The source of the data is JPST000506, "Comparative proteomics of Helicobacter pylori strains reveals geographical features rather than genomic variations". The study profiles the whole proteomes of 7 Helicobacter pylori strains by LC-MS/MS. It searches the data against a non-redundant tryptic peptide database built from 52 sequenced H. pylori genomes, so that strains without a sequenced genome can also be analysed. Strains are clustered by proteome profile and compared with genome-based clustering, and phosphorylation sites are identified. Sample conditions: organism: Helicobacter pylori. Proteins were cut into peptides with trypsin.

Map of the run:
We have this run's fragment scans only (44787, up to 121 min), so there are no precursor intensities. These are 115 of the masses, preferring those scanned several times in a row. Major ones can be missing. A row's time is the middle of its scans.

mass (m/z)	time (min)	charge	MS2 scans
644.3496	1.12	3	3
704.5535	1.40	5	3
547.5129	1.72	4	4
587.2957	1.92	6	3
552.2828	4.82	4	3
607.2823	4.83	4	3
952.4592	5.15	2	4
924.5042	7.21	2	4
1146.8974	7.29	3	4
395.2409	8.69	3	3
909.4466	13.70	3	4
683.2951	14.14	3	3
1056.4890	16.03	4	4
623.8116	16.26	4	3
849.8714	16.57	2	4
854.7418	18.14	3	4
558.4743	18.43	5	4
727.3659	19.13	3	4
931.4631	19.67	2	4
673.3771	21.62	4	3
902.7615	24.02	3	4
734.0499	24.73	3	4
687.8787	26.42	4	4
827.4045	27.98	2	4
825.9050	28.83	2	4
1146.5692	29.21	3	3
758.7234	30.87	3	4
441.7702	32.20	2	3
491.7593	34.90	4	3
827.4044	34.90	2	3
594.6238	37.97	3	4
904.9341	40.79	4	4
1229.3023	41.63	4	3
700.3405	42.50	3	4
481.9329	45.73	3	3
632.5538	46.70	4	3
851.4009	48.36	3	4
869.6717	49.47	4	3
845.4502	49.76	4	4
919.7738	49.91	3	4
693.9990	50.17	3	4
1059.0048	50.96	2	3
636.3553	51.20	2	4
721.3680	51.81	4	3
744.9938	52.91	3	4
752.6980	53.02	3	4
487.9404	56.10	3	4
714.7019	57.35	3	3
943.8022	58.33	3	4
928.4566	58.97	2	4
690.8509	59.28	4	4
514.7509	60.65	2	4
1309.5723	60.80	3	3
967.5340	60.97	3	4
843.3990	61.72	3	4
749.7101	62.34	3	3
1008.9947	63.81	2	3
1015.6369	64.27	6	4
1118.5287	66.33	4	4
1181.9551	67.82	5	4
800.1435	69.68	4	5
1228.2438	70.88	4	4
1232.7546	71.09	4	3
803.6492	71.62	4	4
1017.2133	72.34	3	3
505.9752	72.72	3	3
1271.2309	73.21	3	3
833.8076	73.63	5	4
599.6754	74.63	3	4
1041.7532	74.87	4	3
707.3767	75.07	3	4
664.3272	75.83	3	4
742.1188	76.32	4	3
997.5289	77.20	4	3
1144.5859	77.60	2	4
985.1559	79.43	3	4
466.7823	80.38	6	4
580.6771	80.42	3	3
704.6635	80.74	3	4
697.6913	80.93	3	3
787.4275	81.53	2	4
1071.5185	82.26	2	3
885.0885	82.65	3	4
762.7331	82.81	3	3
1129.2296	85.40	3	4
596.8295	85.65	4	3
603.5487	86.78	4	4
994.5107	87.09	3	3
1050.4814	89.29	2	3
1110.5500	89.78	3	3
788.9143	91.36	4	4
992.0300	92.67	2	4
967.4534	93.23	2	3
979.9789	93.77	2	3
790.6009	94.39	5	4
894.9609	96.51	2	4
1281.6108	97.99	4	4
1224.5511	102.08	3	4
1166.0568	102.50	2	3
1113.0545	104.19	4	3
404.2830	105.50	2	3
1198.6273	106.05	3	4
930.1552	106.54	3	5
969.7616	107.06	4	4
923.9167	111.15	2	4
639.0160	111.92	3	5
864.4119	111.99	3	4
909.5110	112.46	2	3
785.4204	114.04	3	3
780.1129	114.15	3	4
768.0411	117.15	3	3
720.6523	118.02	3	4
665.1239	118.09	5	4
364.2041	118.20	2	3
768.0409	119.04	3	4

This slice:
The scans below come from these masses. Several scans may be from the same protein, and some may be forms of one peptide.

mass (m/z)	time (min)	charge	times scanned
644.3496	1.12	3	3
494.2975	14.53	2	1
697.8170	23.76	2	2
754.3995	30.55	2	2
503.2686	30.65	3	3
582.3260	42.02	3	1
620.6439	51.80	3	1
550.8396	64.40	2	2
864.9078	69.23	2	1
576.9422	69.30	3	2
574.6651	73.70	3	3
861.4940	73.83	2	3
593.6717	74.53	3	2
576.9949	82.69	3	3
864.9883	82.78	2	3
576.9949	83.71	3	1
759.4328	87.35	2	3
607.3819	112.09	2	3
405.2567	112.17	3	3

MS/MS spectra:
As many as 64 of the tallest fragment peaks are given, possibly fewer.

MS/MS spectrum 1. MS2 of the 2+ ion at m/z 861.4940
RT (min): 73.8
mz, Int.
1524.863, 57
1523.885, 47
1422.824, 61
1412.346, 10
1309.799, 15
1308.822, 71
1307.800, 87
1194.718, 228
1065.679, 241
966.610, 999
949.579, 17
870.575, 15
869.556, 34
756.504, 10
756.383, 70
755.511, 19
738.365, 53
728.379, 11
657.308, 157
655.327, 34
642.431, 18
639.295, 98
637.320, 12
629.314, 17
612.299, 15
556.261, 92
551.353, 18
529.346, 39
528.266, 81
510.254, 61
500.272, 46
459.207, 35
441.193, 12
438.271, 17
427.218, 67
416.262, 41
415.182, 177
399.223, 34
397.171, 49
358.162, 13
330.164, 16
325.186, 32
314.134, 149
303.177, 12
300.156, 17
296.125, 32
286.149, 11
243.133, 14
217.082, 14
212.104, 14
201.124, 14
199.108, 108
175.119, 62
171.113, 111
Best match: TPTDLEVPNLLLLQR [99%]
Assignments: 171.113 -> a2, 175.119 -> y1, 199.108 -> b2, 212.104 -> int PN, 217.082 -> int TD, 243.133 -> int LE, 286.149 -> y2-NH3, 296.125 -> int PTD-H2O, 300.156 -> b3, 303.177 -> y2, 314.134 -> int PTD, 325.186 -> int PNL, 330.164 -> int TDL, 358.162 -> int DLE, 397.171 -> b4-H2O, 415.182 -> b4, 416.262 -> y3, 427.218 -> int PTDL, 438.271 -> int PNLL, 459.207 -> int TDLE, 500.272 -> a5, 510.254 -> b5-H2O, 528.266 -> b5, 529.346 -> y4, 551.353 -> int PNLLL, 556.261 -> int PTDLE, 629.314 -> a6, 639.295 -> b6-H2O, 642.431 -> y5, 655.327 -> int PTDLEV, 657.308 -> b6, 728.379 -> a7, 738.365 -> b7-H2O, 755.511 -> y6, 756.383 -> b7, 756.504 -> y6 isotope, 869.556 -> y7, 949.579 -> y8-NH3, 966.610 -> y8, 1065.679 -> y9, 1194.718 -> y10, 1307.800 -> y11, 1308.822 -> y11 isotope, 1422.824 -> y12, 1523.885 -> y13, 1524.863 -> y13 isotope

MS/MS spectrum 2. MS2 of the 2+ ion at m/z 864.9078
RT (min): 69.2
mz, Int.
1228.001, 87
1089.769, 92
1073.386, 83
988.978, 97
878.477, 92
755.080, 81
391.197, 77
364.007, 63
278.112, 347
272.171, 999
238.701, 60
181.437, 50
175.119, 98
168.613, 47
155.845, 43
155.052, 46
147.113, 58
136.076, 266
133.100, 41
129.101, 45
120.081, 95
Best match: YNIMGMFEDLKDPR [90%]
Assignments: 120.081 -> immonium F, 136.076 -> immonium Y, 175.119 -> y1, 272.171 -> y2, 278.112 -> b2, 391.197 -> b3

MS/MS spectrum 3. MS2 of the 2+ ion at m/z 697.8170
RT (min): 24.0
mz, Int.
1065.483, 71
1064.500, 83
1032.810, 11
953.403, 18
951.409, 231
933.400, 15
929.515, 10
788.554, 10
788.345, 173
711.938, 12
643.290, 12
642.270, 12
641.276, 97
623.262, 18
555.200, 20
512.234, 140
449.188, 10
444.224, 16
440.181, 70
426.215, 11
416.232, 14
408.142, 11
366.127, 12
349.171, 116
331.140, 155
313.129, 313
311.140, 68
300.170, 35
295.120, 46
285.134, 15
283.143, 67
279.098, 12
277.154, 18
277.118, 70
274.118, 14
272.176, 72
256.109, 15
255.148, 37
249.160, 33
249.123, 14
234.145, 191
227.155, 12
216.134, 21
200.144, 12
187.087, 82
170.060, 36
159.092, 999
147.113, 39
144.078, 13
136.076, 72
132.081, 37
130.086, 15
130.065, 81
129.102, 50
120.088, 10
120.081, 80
Best match: GSWLYFEYDSK [99%]
Assignments: 120.081 -> immonium F, 129.102 -> y1-H2O, 130.086 -> y1-NH3, 136.076 -> immonium Y, 147.113 -> y1, 159.092 -> immonium W, 216.134 -> y2-H2O, 234.145 -> y2, 249.123 -> int FE-CO, 249.160 -> int LY-CO, 256.109 -> int SW-H2O, 272.176 -> int WL-CO, 274.118 -> int SW, 277.118 -> int FE, 277.154 -> int LY, 279.098 -> int YD, 283.143 -> int YF-CO, 300.170 -> int WL, 311.140 -> int YF, 313.129 -> b3-H2O, 331.140 -> b3, 349.171 -> y3, 366.127 -> int YDS, 408.142 -> int EYD, 416.232 -> a4, 426.215 -> b4-H2O, 440.181 -> int YFE, 444.224 -> b4, 512.234 -> y4, 555.200 -> int FEYD, 623.262 -> y5-H2O, 641.276 -> y5, 642.270 -> y5 isotope, 788.345 -> y6, 933.400 -> y7-H2O, 951.409 -> y7, 1064.500 -> y8

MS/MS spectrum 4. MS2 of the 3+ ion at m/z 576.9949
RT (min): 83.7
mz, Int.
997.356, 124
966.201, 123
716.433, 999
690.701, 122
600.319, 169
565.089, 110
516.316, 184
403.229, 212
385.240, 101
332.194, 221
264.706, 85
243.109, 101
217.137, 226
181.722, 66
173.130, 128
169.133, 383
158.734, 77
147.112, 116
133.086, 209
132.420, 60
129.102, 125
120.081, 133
Best match: IMQNIAQTISLIAGQK [90%]
Assignments: 129.102 -> y1-H2O, 147.112 -> y1, 217.137 -> a2, 243.109 -> int QN, 332.194 -> y3, 385.240 -> int SLIA, 403.229 -> y4, 516.316 -> y5, 600.319 -> b5, 716.433 -> y7

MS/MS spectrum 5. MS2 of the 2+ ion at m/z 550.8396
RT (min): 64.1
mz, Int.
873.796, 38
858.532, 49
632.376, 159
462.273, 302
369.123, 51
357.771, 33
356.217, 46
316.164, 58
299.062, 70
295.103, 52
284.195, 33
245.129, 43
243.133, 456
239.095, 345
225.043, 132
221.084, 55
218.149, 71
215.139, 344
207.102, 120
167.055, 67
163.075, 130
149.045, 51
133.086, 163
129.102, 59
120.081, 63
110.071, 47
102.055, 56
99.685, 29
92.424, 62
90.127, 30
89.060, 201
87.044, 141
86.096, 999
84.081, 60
Best match: LELLGLPFAK [99%]
Assignments: 84.081 -> immonium K-NH3, 86.096 -> immonium L/I, 102.055 -> immonium E, 120.081 -> immonium F, 129.102 -> y1-H2O, 215.139 -> a2, 218.149 -> y2, 243.133 -> b2, 245.129 -> int PF, 284.195 -> int LLG, 316.164 -> int PFA, 356.217 -> b3, 462.273 -> y4, 632.376 -> y6

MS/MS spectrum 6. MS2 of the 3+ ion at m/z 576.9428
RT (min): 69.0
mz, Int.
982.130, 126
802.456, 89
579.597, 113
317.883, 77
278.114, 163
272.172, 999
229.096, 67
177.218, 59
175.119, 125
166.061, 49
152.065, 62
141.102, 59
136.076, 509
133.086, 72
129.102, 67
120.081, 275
The same neutral mass as scan 2, in a different charge state and at about the same time. The peaks in common include scan 2's b2, y1 and y2.
Best match: YNIMGMFEDLKDPR [60%]; anything else [40%]
Assignments: 120.081 -> immonium F, 136.076 -> immonium Y, 175.119 -> y1, 272.172 -> y2, 278.114 -> b2

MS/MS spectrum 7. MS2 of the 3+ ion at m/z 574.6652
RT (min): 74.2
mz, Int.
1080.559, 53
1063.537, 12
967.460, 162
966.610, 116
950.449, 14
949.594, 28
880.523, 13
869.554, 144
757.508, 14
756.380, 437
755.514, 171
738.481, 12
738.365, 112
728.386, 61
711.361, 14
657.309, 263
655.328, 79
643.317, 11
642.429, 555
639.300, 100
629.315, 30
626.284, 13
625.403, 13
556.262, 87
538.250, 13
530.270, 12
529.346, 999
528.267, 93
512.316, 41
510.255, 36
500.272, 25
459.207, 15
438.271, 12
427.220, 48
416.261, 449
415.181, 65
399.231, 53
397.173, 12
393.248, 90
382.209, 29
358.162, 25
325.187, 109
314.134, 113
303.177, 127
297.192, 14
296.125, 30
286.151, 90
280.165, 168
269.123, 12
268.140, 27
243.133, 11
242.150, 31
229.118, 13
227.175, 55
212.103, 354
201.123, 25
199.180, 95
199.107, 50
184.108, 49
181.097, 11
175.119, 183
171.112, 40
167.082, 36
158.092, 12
The same neutral mass as scan 1, in a different charge state and at about the same time. Shared peaks include scan 1's y1, y2, y3, y4, y5, y6, y7 and y8.
Best match: TPTDLEVPNLLLLQR [98%]
Assignments: 158.092 -> y1-NH3, 171.112 -> a2, 175.119 -> y1, 181.097 -> b2-H2O, 184.108 -> int PN-CO, 199.107 -> b2, 199.180 -> int LL-CO, 201.123 -> int DL-CO, 212.103 -> int PN, 227.175 -> int LL, 229.118 -> int DL, 242.150 -> int LQ, 243.133 -> int LE, 286.151 -> y2-NH3, 296.125 -> int PTD-H2O, 303.177 -> y2, 314.134 -> int PTD, 325.187 -> int PNL, 358.162 -> int DLE, 397.173 -> b4-H2O, 399.231 -> y3-NH3, 415.181 -> b4, 416.261 -> y3, 427.220 -> int PTDL, 438.271 -> int PNLL, 459.207 -> int TDLE, 500.272 -> a5, 510.255 -> b5-H2O, 512.316 -> y4-NH3, 528.267 -> b5, 529.346 -> y4, 556.262 -> int PTDLE, 625.403 -> y5-NH3, 629.315 -> a6, 639.300 -> b6-H2O, 642.429 -> y5, 655.328 -> int PTDLEV, 657.309 -> b6, 728.386 -> a7, 738.365 -> b7-H2O, 738.481 -> y6-NH3, 755.514 -> y6, 756.380 -> b7, 869.554 -> y7, 950.449 -> b9-NH3, 966.610 -> y8, 1063.537 -> b10-NH3, 1080.559 -> b10

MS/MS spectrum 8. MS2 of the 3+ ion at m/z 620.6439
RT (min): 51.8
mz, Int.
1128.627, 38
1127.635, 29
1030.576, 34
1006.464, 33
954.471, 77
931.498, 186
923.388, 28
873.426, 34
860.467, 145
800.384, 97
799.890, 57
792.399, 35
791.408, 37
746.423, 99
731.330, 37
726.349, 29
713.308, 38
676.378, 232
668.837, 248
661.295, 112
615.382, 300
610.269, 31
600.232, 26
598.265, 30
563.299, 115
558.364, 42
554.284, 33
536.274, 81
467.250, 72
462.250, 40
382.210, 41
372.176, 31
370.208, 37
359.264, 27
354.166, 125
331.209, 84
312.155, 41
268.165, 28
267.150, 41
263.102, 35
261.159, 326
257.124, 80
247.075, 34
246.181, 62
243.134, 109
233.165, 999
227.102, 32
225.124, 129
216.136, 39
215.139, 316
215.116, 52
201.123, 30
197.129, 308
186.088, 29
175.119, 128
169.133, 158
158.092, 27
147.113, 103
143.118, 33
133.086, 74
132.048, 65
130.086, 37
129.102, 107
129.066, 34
Best match: LFFDPERYDLTMVGR at M+1 [99%]
Assignments: 158.092 -> y1-NH3, 175.119 -> y1, 197.129 -> int LT-H2O, 215.116 -> y2-NH3, 215.139 -> int LT, 227.102 -> int PE, 233.165 -> a2, 261.159 -> b2, 263.102 -> int FD, 331.209 -> y3, 462.250 -> y4, 563.299 -> y5, 661.295 -> int PERYD, 668.837 -> y11^2+, 676.378 -> y6, 726.349 -> y12^2+, 731.330 -> b6-H2O, 791.408 -> y7, 792.399 -> y7 isotope, 799.890 -> y13^2+, 800.384 -> y13^2+ isotope, 873.426 -> y14^2+, 954.471 -> y8

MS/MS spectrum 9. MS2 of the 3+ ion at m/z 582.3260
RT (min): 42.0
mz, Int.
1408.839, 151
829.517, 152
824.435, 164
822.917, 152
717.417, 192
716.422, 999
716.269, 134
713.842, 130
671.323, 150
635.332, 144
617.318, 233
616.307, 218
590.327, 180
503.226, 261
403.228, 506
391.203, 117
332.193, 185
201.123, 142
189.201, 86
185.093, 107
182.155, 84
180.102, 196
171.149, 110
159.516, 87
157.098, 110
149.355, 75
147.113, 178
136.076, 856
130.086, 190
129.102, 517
Against scan 4, this peptide measures about 15.99 Da heavier. Shared peaks include scan 4's y1, y3, y4 and y7. Moved by the same mass: that scan's b5 to 616.307.
Best match: IM[Oxidation]QNIAQTISLIAGQK [90%]
Assignments: 129.102 -> y1-H2O, 130.086 -> y1-NH3, 147.113 -> y1, 332.193 -> y3, 403.228 -> y4, 503.226 -> b4, 616.307 -> b5, 716.422 -> y7, 717.417 -> y7 isotope, 829.517 -> y8

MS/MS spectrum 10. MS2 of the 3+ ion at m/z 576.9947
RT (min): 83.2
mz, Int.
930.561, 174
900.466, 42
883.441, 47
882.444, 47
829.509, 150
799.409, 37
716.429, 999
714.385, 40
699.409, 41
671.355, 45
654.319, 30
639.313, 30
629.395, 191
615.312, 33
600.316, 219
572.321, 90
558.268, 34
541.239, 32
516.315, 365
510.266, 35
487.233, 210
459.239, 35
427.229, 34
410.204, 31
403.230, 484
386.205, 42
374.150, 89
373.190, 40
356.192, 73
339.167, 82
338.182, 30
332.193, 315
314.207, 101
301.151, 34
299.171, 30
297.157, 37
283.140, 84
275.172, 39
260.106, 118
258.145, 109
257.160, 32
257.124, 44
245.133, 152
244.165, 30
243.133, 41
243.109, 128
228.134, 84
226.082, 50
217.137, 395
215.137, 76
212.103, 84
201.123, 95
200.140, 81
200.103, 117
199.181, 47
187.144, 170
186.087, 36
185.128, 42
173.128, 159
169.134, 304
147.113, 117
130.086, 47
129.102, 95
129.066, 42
Same precursor as scan 4. Shared peaks include scan 4's b5, y1, y3, y4, y5 and y7.
Best match: IMQNIAQTISLIAGQK [99%]
Assignments: 129.066 -> int AG, 129.102 -> y1-H2O, 130.086 -> y1-NH3, 147.113 -> y1, 173.128 -> int IS-CO, 185.128 -> int IA, 186.087 -> int GQ, 187.144 -> int TI-CO, 200.103 -> int AQ, 200.140 -> int NI-CO, 201.123 -> int IS, 215.137 -> int TI, 217.137 -> a2, 228.134 -> int NI, 243.109 -> int QN, 245.133 -> b2, 257.124 -> int AGQ, 257.160 -> y2-H2O, 258.145 -> y2-NH3, 260.106 -> int MQ, 275.172 -> y2, 283.140 -> int AQT-H2O, 299.171 -> int NIA, 301.151 -> int AQT, 314.207 -> int ISL, 332.193 -> y3, 356.192 -> int QNI, 373.190 -> b3, 374.150 -> int MQN, 386.205 -> y4-NH3, 403.230 -> y4, 427.229 -> int QNIA, 459.239 -> a4, 487.233 -> b4, 516.315 -> y5, 572.321 -> a5, 600.316 -> b5, 629.395 -> y6, 671.355 -> b6, 699.409 -> y7-NH3, 716.429 -> y7, 799.409 -> b7, 829.509 -> y8, 882.444 -> b8-H2O, 883.441 -> b8-NH3, 900.466 -> b8, 930.561 -> y9

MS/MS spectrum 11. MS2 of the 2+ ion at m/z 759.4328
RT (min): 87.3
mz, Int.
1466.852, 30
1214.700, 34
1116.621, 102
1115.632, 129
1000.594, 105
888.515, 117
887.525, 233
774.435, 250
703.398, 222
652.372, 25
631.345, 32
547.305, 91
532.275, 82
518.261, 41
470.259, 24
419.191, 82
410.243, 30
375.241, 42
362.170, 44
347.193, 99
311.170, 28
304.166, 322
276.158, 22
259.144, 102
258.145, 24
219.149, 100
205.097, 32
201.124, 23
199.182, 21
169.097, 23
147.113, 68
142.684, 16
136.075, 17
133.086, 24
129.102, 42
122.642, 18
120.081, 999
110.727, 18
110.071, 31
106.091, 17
Best match: VGFVDIIAGVTVAEK [99%]
Assignments: 120.081 -> immonium F, 129.102 -> a2, 147.113 -> y1, 201.124 -> int VT, 205.097 -> int GF, 258.145 -> y2-H2O, 276.158 -> y2, 304.166 -> b3, 347.193 -> y3, 362.170 -> int FVD, 419.191 -> int GFVD, 518.261 -> b5, 547.305 -> y5, 631.345 -> b6, 703.398 -> y7, 774.435 -> y8, 887.525 -> y9, 888.515 -> y9 isotope, 1115.632 -> y11, 1116.621 -> y11 isotope, 1214.700 -> y12

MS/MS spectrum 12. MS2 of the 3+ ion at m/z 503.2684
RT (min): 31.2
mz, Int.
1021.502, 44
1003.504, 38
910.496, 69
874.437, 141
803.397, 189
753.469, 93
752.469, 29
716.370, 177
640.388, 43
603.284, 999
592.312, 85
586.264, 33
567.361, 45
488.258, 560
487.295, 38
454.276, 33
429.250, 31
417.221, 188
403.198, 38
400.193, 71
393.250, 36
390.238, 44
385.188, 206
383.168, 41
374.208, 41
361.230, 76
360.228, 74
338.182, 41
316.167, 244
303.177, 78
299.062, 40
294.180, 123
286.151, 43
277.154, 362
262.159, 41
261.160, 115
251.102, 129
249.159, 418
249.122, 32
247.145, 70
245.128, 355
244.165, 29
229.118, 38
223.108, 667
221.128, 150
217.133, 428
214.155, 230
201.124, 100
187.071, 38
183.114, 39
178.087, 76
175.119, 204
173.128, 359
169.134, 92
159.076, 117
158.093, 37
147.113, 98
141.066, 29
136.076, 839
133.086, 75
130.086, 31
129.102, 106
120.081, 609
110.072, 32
Best match: YLIPFASLDANQR [99%]
Assignments: 120.081 -> immonium F, 136.076 -> immonium Y, 141.066 -> int AS-H2O, 158.093 -> y1-NH3, 159.076 -> int AS, 173.128 -> int SL-CO, 175.119 -> y1, 183.114 -> int SL-H2O, 187.071 -> int DA, 201.124 -> int SL, 217.133 -> int PF-CO, 229.118 -> int LD, 245.128 -> int PF, 249.159 -> a2, 277.154 -> b2, 286.151 -> y2-NH3, 303.177 -> y2, 316.167 -> int PFA, 390.238 -> b3, 400.193 -> y3-NH3, 403.198 -> int PFAS, 417.221 -> y3, 429.250 -> int IPFA, 487.295 -> b4, 488.258 -> y4, 603.284 -> y5, 716.370 -> y6, 803.397 -> y7, 874.437 -> y8, 1003.504 -> y9-H2O, 1021.502 -> y9

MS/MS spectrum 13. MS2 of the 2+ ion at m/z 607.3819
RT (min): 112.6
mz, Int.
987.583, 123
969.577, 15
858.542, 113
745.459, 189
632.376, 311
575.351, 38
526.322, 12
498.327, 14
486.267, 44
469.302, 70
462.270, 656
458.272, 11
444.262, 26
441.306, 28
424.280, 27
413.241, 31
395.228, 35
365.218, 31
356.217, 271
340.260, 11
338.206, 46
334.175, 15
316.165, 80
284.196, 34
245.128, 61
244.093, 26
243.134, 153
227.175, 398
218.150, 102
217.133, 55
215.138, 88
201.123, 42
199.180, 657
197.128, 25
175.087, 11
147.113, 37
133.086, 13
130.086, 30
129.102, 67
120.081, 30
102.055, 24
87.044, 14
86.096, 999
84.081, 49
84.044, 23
Relative to scan 5, this peptide measures about 113.08 Da heavier. The peaks in common include scan 5's y2, y4 and y6. Moved by the same mass: that scan's b2 to 356.217 (b3 here), b3 to 469.302 (b4 here).
Best match: LLELLGLPFAK [99%]
Assignments: 84.044 -> immonium E-H2O, 84.081 -> immonium K-NH3, 86.096 -> immonium L/I, 102.055 -> immonium E, 120.081 -> immonium F, 129.102 -> y1-H2O, 130.086 -> y1-NH3, 147.113 -> y1, 199.180 -> a2, 201.123 -> y2-NH3, 215.138 -> int LE-CO, 217.133 -> int PF-CO, 218.150 -> y2, 227.175 -> b2, 243.134 -> int LE, 245.128 -> int PF, 284.196 -> int LLG, 316.165 -> int PFA, 338.206 -> b3-H2O, 356.217 -> b3, 365.218 -> y3, 413.241 -> int ELLG, 441.306 -> a4, 444.262 -> y4-H2O, 462.270 -> y4, 469.302 -> b4, 575.351 -> y5, 632.376 -> y6, 745.459 -> y7, 858.542 -> y8, 969.577 -> y9-H2O, 987.583 -> y9

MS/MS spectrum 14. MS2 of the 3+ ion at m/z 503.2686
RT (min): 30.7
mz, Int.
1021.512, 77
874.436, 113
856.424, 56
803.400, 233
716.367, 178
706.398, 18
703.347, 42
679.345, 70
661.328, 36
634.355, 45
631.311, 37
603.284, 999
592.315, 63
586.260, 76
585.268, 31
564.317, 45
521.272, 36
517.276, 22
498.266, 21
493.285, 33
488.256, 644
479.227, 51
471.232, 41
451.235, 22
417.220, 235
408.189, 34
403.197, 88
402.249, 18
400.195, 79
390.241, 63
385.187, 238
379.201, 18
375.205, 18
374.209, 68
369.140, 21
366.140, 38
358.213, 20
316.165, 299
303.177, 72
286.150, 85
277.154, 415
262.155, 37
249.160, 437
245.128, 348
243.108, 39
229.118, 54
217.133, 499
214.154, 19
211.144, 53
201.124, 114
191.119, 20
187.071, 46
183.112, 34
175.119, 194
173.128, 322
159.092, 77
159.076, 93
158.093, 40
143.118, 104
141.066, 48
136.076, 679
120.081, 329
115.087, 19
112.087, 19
The same precursor as scan 12. Recurring here: that scan's y2, y3, y4, y5, y6, y7, y8 and y9.
Best match: YLIPFASLDANQR [99%]
Assignments: 112.087 -> immonium R-NH3, 120.081 -> immonium F, 136.076 -> immonium Y, 141.066 -> int AS-H2O, 158.093 -> y1-NH3, 159.076 -> int AS, 173.128 -> int SL-CO, 175.119 -> y1, 183.112 -> int SL-H2O, 187.071 -> int DA, 201.124 -> int SL, 211.144 -> int IP, 217.133 -> int PF-CO, 229.118 -> int LD, 243.108 -> int NQ, 245.128 -> int PF, 249.160 -> a2, 277.154 -> b2, 286.150 -> y2-NH3, 303.177 -> y2, 316.165 -> int PFA, 358.213 -> int IPF, 390.241 -> b3, 400.195 -> y3-NH3, 403.197 -> int PFAS, 417.220 -> y3, 471.232 -> y4-NH3, 488.256 -> y4, 585.268 -> y5-H2O, 586.260 -> y5-NH3, 603.284 -> y5, 631.311 -> int PFASLD, 634.355 -> b5, 716.367 -> y6, 803.400 -> y7, 856.424 -> y8-H2O, 874.436 -> y8, 1021.512 -> y9

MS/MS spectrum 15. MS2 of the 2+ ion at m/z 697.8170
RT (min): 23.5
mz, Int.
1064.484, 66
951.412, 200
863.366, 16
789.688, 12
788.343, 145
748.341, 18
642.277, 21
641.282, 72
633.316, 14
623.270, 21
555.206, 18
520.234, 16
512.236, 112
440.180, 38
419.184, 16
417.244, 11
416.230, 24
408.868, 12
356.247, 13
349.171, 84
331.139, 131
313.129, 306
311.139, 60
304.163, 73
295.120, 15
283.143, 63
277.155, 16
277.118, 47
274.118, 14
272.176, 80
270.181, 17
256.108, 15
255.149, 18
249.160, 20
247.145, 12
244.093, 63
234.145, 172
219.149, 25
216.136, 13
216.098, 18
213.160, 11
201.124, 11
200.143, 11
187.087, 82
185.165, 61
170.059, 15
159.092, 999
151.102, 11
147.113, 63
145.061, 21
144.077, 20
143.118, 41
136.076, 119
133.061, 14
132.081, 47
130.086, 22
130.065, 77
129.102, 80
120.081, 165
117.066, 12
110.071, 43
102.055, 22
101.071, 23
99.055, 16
The same precursor as scan 3. Recurring here: that scan's y1, y2, y3, y4, y5, y6, y7 and y8.
Best match: GSWLYFEYDSK [99%]
Assignments: 102.055 -> immonium E, 117.066 -> a2, 120.081 -> immonium F, 129.102 -> y1-H2O, 130.086 -> y1-NH3, 136.076 -> immonium Y, 145.061 -> b2, 147.113 -> y1, 159.092 -> immonium W, 216.136 -> y2-H2O, 234.145 -> y2, 249.160 -> int LY-CO, 256.108 -> int SW-H2O, 274.118 -> int SW, 277.118 -> int FE, 277.155 -> int LY, 283.143 -> int YF-CO, 311.139 -> int YF, 313.129 -> b3-H2O, 331.139 -> b3, 349.171 -> y3, 440.180 -> int YFE, 512.236 -> y4, 555.206 -> int FEYD, 623.270 -> y5-H2O, 641.282 -> y5, 642.277 -> y5 isotope, 788.343 -> y6, 951.412 -> y7, 1064.484 -> y8

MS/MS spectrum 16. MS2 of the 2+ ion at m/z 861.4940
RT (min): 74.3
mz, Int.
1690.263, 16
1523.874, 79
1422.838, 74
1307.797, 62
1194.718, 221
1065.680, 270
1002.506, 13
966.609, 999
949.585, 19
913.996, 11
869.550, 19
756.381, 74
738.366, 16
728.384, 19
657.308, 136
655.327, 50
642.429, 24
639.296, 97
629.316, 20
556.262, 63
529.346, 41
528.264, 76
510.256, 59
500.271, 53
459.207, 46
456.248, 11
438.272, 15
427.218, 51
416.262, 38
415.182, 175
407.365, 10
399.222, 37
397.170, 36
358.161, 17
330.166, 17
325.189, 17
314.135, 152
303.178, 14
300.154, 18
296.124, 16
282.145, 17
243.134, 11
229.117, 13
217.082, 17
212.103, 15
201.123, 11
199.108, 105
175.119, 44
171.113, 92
Same precursor as scan 1. Recurring here: that scan's y5, y7, y8, y9, y10, y11, y12 and y13.
Best match: TPTDLEVPNLLLLQR [99%]
Assignments: 171.113 -> a2, 175.119 -> y1, 199.108 -> b2, 201.123 -> int DL-CO, 212.103 -> int PN, 217.082 -> int TD, 229.117 -> int DL, 243.134 -> int LE, 282.145 -> b3-H2O, 296.124 -> int PTD-H2O, 300.154 -> b3, 303.178 -> y2, 314.135 -> int PTD, 325.189 -> int PNL, 330.166 -> int TDL, 358.161 -> int DLE, 397.170 -> b4-H2O, 415.182 -> b4, 416.262 -> y3, 427.218 -> int PTDL, 438.272 -> int PNLL, 459.207 -> int TDLE, 500.271 -> a5, 510.256 -> b5-H2O, 528.264 -> b5, 529.346 -> y4, 556.262 -> int PTDLE, 629.316 -> a6, 639.296 -> b6-H2O, 642.429 -> y5, 655.327 -> int PTDLEV, 657.308 -> b6, 728.384 -> a7, 738.366 -> b7-H2O, 756.381 -> b7, 869.550 -> y7, 949.585 -> y8-NH3, 966.609 -> y8, 1065.680 -> y9, 1194.718 -> y10, 1307.797 -> y11, 1422.838 -> y12, 1523.874 -> y13

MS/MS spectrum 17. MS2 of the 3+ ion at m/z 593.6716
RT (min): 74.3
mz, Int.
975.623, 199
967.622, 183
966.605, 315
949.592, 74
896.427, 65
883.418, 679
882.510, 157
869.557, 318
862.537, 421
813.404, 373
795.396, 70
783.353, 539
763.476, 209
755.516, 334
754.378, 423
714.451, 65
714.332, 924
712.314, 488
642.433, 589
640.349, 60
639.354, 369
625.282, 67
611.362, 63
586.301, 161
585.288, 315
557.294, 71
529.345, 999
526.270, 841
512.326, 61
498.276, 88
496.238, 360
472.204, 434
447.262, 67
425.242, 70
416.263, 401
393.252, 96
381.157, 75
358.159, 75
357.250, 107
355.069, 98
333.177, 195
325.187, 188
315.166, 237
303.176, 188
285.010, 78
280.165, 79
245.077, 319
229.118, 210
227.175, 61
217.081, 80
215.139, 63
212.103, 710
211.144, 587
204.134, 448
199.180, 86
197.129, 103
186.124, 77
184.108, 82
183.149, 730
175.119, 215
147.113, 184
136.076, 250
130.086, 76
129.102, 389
Against scan 7, this peptide measures about 57.02 Da heavier. Recurring here: that scan's y1, y2, y3, y4, y5, y6, y7 and y8. Shifted by that mass: scan 7's b4 to 472.204, b5 to 585.288, b6 to 714.332, b7 to 813.404.
Best match: [Carbamidomethyl]-TPTDLEVPNLLLLQR [60%]; TPTD[Carbamidomethyl]LEVPNLLLLQR [10%]; anything else [30%]
The fragments leave the site open.
Assignments under the best match: 175.119 -> y1, 303.176 -> y2, 325.187 -> int PNL, 358.159 -> int DLE, 416.263 -> y3, 472.204 -> b4, 512.326 -> y4-NH3, 529.345 -> y4, 557.294 -> a5, 585.288 -> b5, 586.301 -> b5 isotope, 642.433 -> y5, 714.332 -> b6, 755.516 -> y6, 795.396 -> b7-H2O, 813.404 -> b7, 869.557 -> y7, 949.592 -> y8-NH3, 966.605 -> y8, 967.622 -> y8 isotope

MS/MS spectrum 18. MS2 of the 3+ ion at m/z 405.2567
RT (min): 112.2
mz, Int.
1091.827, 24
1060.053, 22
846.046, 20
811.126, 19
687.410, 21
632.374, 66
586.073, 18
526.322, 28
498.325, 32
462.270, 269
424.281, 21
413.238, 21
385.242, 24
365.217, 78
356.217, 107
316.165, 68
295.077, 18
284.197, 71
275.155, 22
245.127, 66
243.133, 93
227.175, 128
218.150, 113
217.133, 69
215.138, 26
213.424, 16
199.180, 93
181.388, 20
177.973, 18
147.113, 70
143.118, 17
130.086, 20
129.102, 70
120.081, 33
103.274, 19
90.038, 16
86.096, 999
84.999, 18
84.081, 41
The same neutral mass as scan 13, in a different charge state and at about the same time. Recurring here: that scan's b2, b3, y1, y2, y3, y4 and y6.
Best match: LLELLGLPFAK [99%]
Assignments: 84.081 -> immonium K-NH3, 86.096 -> immonium L/I, 120.081 -> immonium F, 129.102 -> y1-H2O, 130.086 -> y1-NH3, 147.113 -> y1, 199.180 -> a2, 215.138 -> int LE-CO, 217.133 -> int PF-CO, 218.150 -> y2, 227.175 -> b2, 243.133 -> int LE, 245.127 -> int PF, 284.197 -> int LLG, 316.165 -> int PFA, 356.217 -> b3, 365.217 -> y3, 413.238 -> int ELLG, 462.270 -> y4, 632.374 -> y6

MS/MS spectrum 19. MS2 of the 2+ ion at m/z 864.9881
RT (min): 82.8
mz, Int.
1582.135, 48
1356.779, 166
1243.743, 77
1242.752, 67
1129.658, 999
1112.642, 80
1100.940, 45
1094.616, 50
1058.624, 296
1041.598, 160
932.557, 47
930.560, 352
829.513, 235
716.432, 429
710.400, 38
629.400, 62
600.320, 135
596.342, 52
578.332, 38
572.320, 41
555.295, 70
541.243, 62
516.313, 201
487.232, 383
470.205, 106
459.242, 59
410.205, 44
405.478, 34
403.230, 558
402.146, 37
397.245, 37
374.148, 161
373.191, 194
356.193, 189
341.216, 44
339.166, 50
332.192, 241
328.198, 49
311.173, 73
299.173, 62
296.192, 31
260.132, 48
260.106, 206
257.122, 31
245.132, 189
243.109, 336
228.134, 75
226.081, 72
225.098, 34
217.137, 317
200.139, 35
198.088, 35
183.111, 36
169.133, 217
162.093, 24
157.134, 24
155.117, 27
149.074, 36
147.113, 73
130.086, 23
The same neutral mass as scan 10, at another charge and at about the same time. Shared peaks include that scan's y1, y3, y4, y5, y6, y7, y8 and y9.
Best match: IMQNIAQTISLIAGQK [99%]
Assignments: 130.086 -> y1-NH3, 147.113 -> y1, 200.139 -> int NI-CO, 217.137 -> a2, 228.134 -> int NI, 243.109 -> int QN, 245.132 -> b2, 257.122 -> int AGQ, 260.106 -> int MQ, 299.173 -> int NIA, 332.192 -> y3, 356.193 -> int QNI, 373.191 -> b3, 374.148 -> int MQN, 403.230 -> y4, 459.242 -> a4, 470.205 -> b4-NH3, 487.232 -> b4, 516.313 -> y5, 572.320 -> a5, 600.320 -> b5, 629.400 -> y6, 716.432 -> y7, 829.513 -> y8, 930.560 -> y9, 1041.598 -> y10-NH3, 1058.624 -> y10, 1112.642 -> y11-NH3, 1129.658 -> y11, 1242.752 -> y12, 1243.743 -> y12 isotope, 1356.779 -> y13

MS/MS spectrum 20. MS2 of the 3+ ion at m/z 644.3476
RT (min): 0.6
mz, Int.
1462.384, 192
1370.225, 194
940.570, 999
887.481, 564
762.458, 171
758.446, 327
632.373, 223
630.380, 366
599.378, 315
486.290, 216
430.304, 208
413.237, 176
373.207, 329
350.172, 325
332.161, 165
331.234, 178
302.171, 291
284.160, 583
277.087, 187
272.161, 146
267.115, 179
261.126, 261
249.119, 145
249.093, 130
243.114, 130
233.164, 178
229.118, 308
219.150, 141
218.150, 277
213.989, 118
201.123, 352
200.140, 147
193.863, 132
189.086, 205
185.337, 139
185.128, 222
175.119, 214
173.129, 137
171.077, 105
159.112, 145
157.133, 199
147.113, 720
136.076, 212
Best match: TSIAIIDGSSVEQAEVLAK [99%]
Assignments: 147.113 -> y1, 157.133 -> int IA-CO, 171.077 -> b2-H2O, 185.128 -> int IA, 189.086 -> b2, 200.140 -> y2-H2O, 201.123 -> y2-NH3, 218.150 -> y2, 229.118 -> int ID, 272.161 -> int SIA, 284.160 -> b3-H2O, 302.171 -> b3, 331.234 -> y3, 373.207 -> b4, 413.237 -> int AIID, 430.304 -> y4, 486.290 -> b5, 599.378 -> b6, 630.380 -> y6, 758.446 -> y7, 887.481 -> y8

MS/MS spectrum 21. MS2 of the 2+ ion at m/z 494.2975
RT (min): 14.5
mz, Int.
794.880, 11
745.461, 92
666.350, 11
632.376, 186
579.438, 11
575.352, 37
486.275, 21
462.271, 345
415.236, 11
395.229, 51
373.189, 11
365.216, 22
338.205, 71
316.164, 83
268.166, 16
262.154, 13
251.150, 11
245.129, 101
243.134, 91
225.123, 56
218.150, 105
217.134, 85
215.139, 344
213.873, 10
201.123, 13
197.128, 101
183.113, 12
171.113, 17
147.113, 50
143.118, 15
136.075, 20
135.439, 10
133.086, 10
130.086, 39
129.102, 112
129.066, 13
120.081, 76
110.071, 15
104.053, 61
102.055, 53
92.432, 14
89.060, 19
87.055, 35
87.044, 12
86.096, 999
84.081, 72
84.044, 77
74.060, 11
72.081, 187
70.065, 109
Against scan 5, the neutral mass is about 113.08 Da lighter. Shared peaks include that scan's y2, y4 and y6. Shifted by that mass: that scan's b3 to 243.134 (b2 here).
Best match: ELLGLPFAK [99%]
Assignments: 70.065 -> immonium P, 84.044 -> immonium E-H2O, 84.081 -> immonium K-NH3, 86.096 -> immonium L/I, 102.055 -> a1, 120.081 -> immonium F, 129.102 -> y1-H2O, 130.086 -> y1-NH3, 143.118 -> int LG-CO, 147.113 -> y1, 171.113 -> int LG, 201.123 -> y2-NH3, 215.139 -> a2, 217.134 -> int PF-CO, 218.150 -> y2, 225.123 -> b2-H2O, 243.134 -> b2, 245.129 -> int PF, 268.166 -> int GLP, 316.164 -> int PFA, 338.205 -> b3-H2O, 365.216 -> y3, 395.229 -> b4-H2O, 415.236 -> int GLPF, 462.271 -> y4, 575.352 -> y5, 632.376 -> y6, 745.461 -> y7

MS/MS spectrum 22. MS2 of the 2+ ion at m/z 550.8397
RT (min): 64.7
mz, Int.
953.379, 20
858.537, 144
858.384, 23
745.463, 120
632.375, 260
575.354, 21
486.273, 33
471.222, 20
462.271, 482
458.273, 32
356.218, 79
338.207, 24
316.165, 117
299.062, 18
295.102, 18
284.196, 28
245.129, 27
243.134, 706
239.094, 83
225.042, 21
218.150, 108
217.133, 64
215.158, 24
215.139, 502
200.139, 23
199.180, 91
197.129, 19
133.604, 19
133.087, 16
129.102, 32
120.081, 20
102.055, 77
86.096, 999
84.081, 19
Same precursor as scan 5. Shared peaks include scan 5's b2, b3, y2, y4 and y6.
Best match: LELLGLPFAK [99%]
Assignments: 84.081 -> immonium K-NH3, 86.096 -> immonium L/I, 102.055 -> immonium E, 120.081 -> immonium F, 129.102 -> y1-H2O, 200.139 -> y2-H2O, 215.139 -> a2, 217.133 -> int PF-CO, 218.150 -> y2, 243.134 -> b2, 245.129 -> int PF, 284.196 -> int LLG, 316.165 -> int PFA, 338.207 -> b3-H2O, 356.218 -> b3, 462.271 -> y4, 575.354 -> y5, 632.375 -> y6, 745.463 -> y7, 858.537 -> y8

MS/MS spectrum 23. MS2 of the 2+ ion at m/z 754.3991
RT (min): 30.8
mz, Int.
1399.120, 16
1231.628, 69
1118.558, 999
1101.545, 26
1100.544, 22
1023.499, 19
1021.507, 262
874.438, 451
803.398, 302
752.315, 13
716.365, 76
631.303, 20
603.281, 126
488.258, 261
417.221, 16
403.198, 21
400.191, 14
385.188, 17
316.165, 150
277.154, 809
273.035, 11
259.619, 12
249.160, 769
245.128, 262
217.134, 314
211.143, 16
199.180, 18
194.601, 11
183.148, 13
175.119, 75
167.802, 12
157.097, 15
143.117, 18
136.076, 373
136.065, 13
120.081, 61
The same neutral mass as scan 12, in a different charge state and at about the same time. Recurring here: that scan's y1, y3, y4, y5, y6, y7, y8 and y9.
Best match: YLIPFASLDANQR [99%]
Assignments: 120.081 -> immonium F, 136.076 -> immonium Y, 175.119 -> y1, 183.148 -> int IP-CO, 211.143 -> int IP, 217.134 -> int PF-CO, 245.128 -> int PF, 249.160 -> a2, 277.154 -> b2, 316.165 -> int PFA, 400.191 -> y3-NH3, 403.198 -> int PFAS, 417.221 -> y3, 488.258 -> y4, 603.281 -> y5, 631.303 -> int PFASLD, 716.365 -> y6, 803.398 -> y7, 874.438 -> y8, 1021.507 -> y9, 1100.544 -> y10-H2O, 1101.545 -> y10-H2O isotope, 1118.558 -> y10

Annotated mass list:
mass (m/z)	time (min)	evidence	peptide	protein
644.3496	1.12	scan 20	TSIAIIDGSSVEQAEVLAK	a variant or close relative of rpoBC
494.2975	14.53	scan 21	ELLGLPFAK	rplE
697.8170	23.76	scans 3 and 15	GSWLYFEYDSK	rpoBC
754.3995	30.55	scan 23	YLIPFASLDANQR	rpoBC
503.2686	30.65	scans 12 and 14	YLIPFASLDANQR	rpoBC
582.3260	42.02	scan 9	IM[Oxidation]QNIAQTISLIAGQK	rplE
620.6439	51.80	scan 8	LFFDPERYDLTMVGR at M+1	rpoBC
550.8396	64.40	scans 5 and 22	LELLGLPFAK	rplE
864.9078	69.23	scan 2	YNIMGMFEDLKDPR	ftsA
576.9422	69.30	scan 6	YNIMGMFEDLKDPR (uncertain)	ftsA, if the peptide is right
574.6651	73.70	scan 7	TPTDLEVPNLLLLQR	rpoBC
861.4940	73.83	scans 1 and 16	TPTDLEVPNLLLLQR	rpoBC
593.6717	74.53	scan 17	[Carbamidomethyl]-TPTDLEVPNLLLLQR (uncertain)	rpoBC, if the peptide is right
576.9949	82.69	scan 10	IMQNIAQTISLIAGQK	rplE
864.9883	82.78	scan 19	IMQNIAQTISLIAGQK	rplE
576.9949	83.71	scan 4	IMQNIAQTISLIAGQK	rplE
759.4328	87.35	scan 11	VGFVDIIAGVTVAEK	a variant or close relative of rpoBC
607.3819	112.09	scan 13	LLELLGLPFAK	rplE
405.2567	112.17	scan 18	LLELLGLPFAK	rplE

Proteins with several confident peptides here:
- Scans 1, 3, 7, 8, 11, 12, 14, 15, 16, 20 and 23: 6 peptides of Bifunctional DNA-directed RNA polymerase subunit beta-beta' (rpoBC, O25806) or of its close relatives. Scan 17 may belong here too.
- Scans 4, 5, 9, 10, 13, 18, 19, 21 and 22: 4 peptides of Large ribosomal subunit protein uL5 (rplE, P56033). These scans cover residues 49-64 and 169-179 of its 181 residues.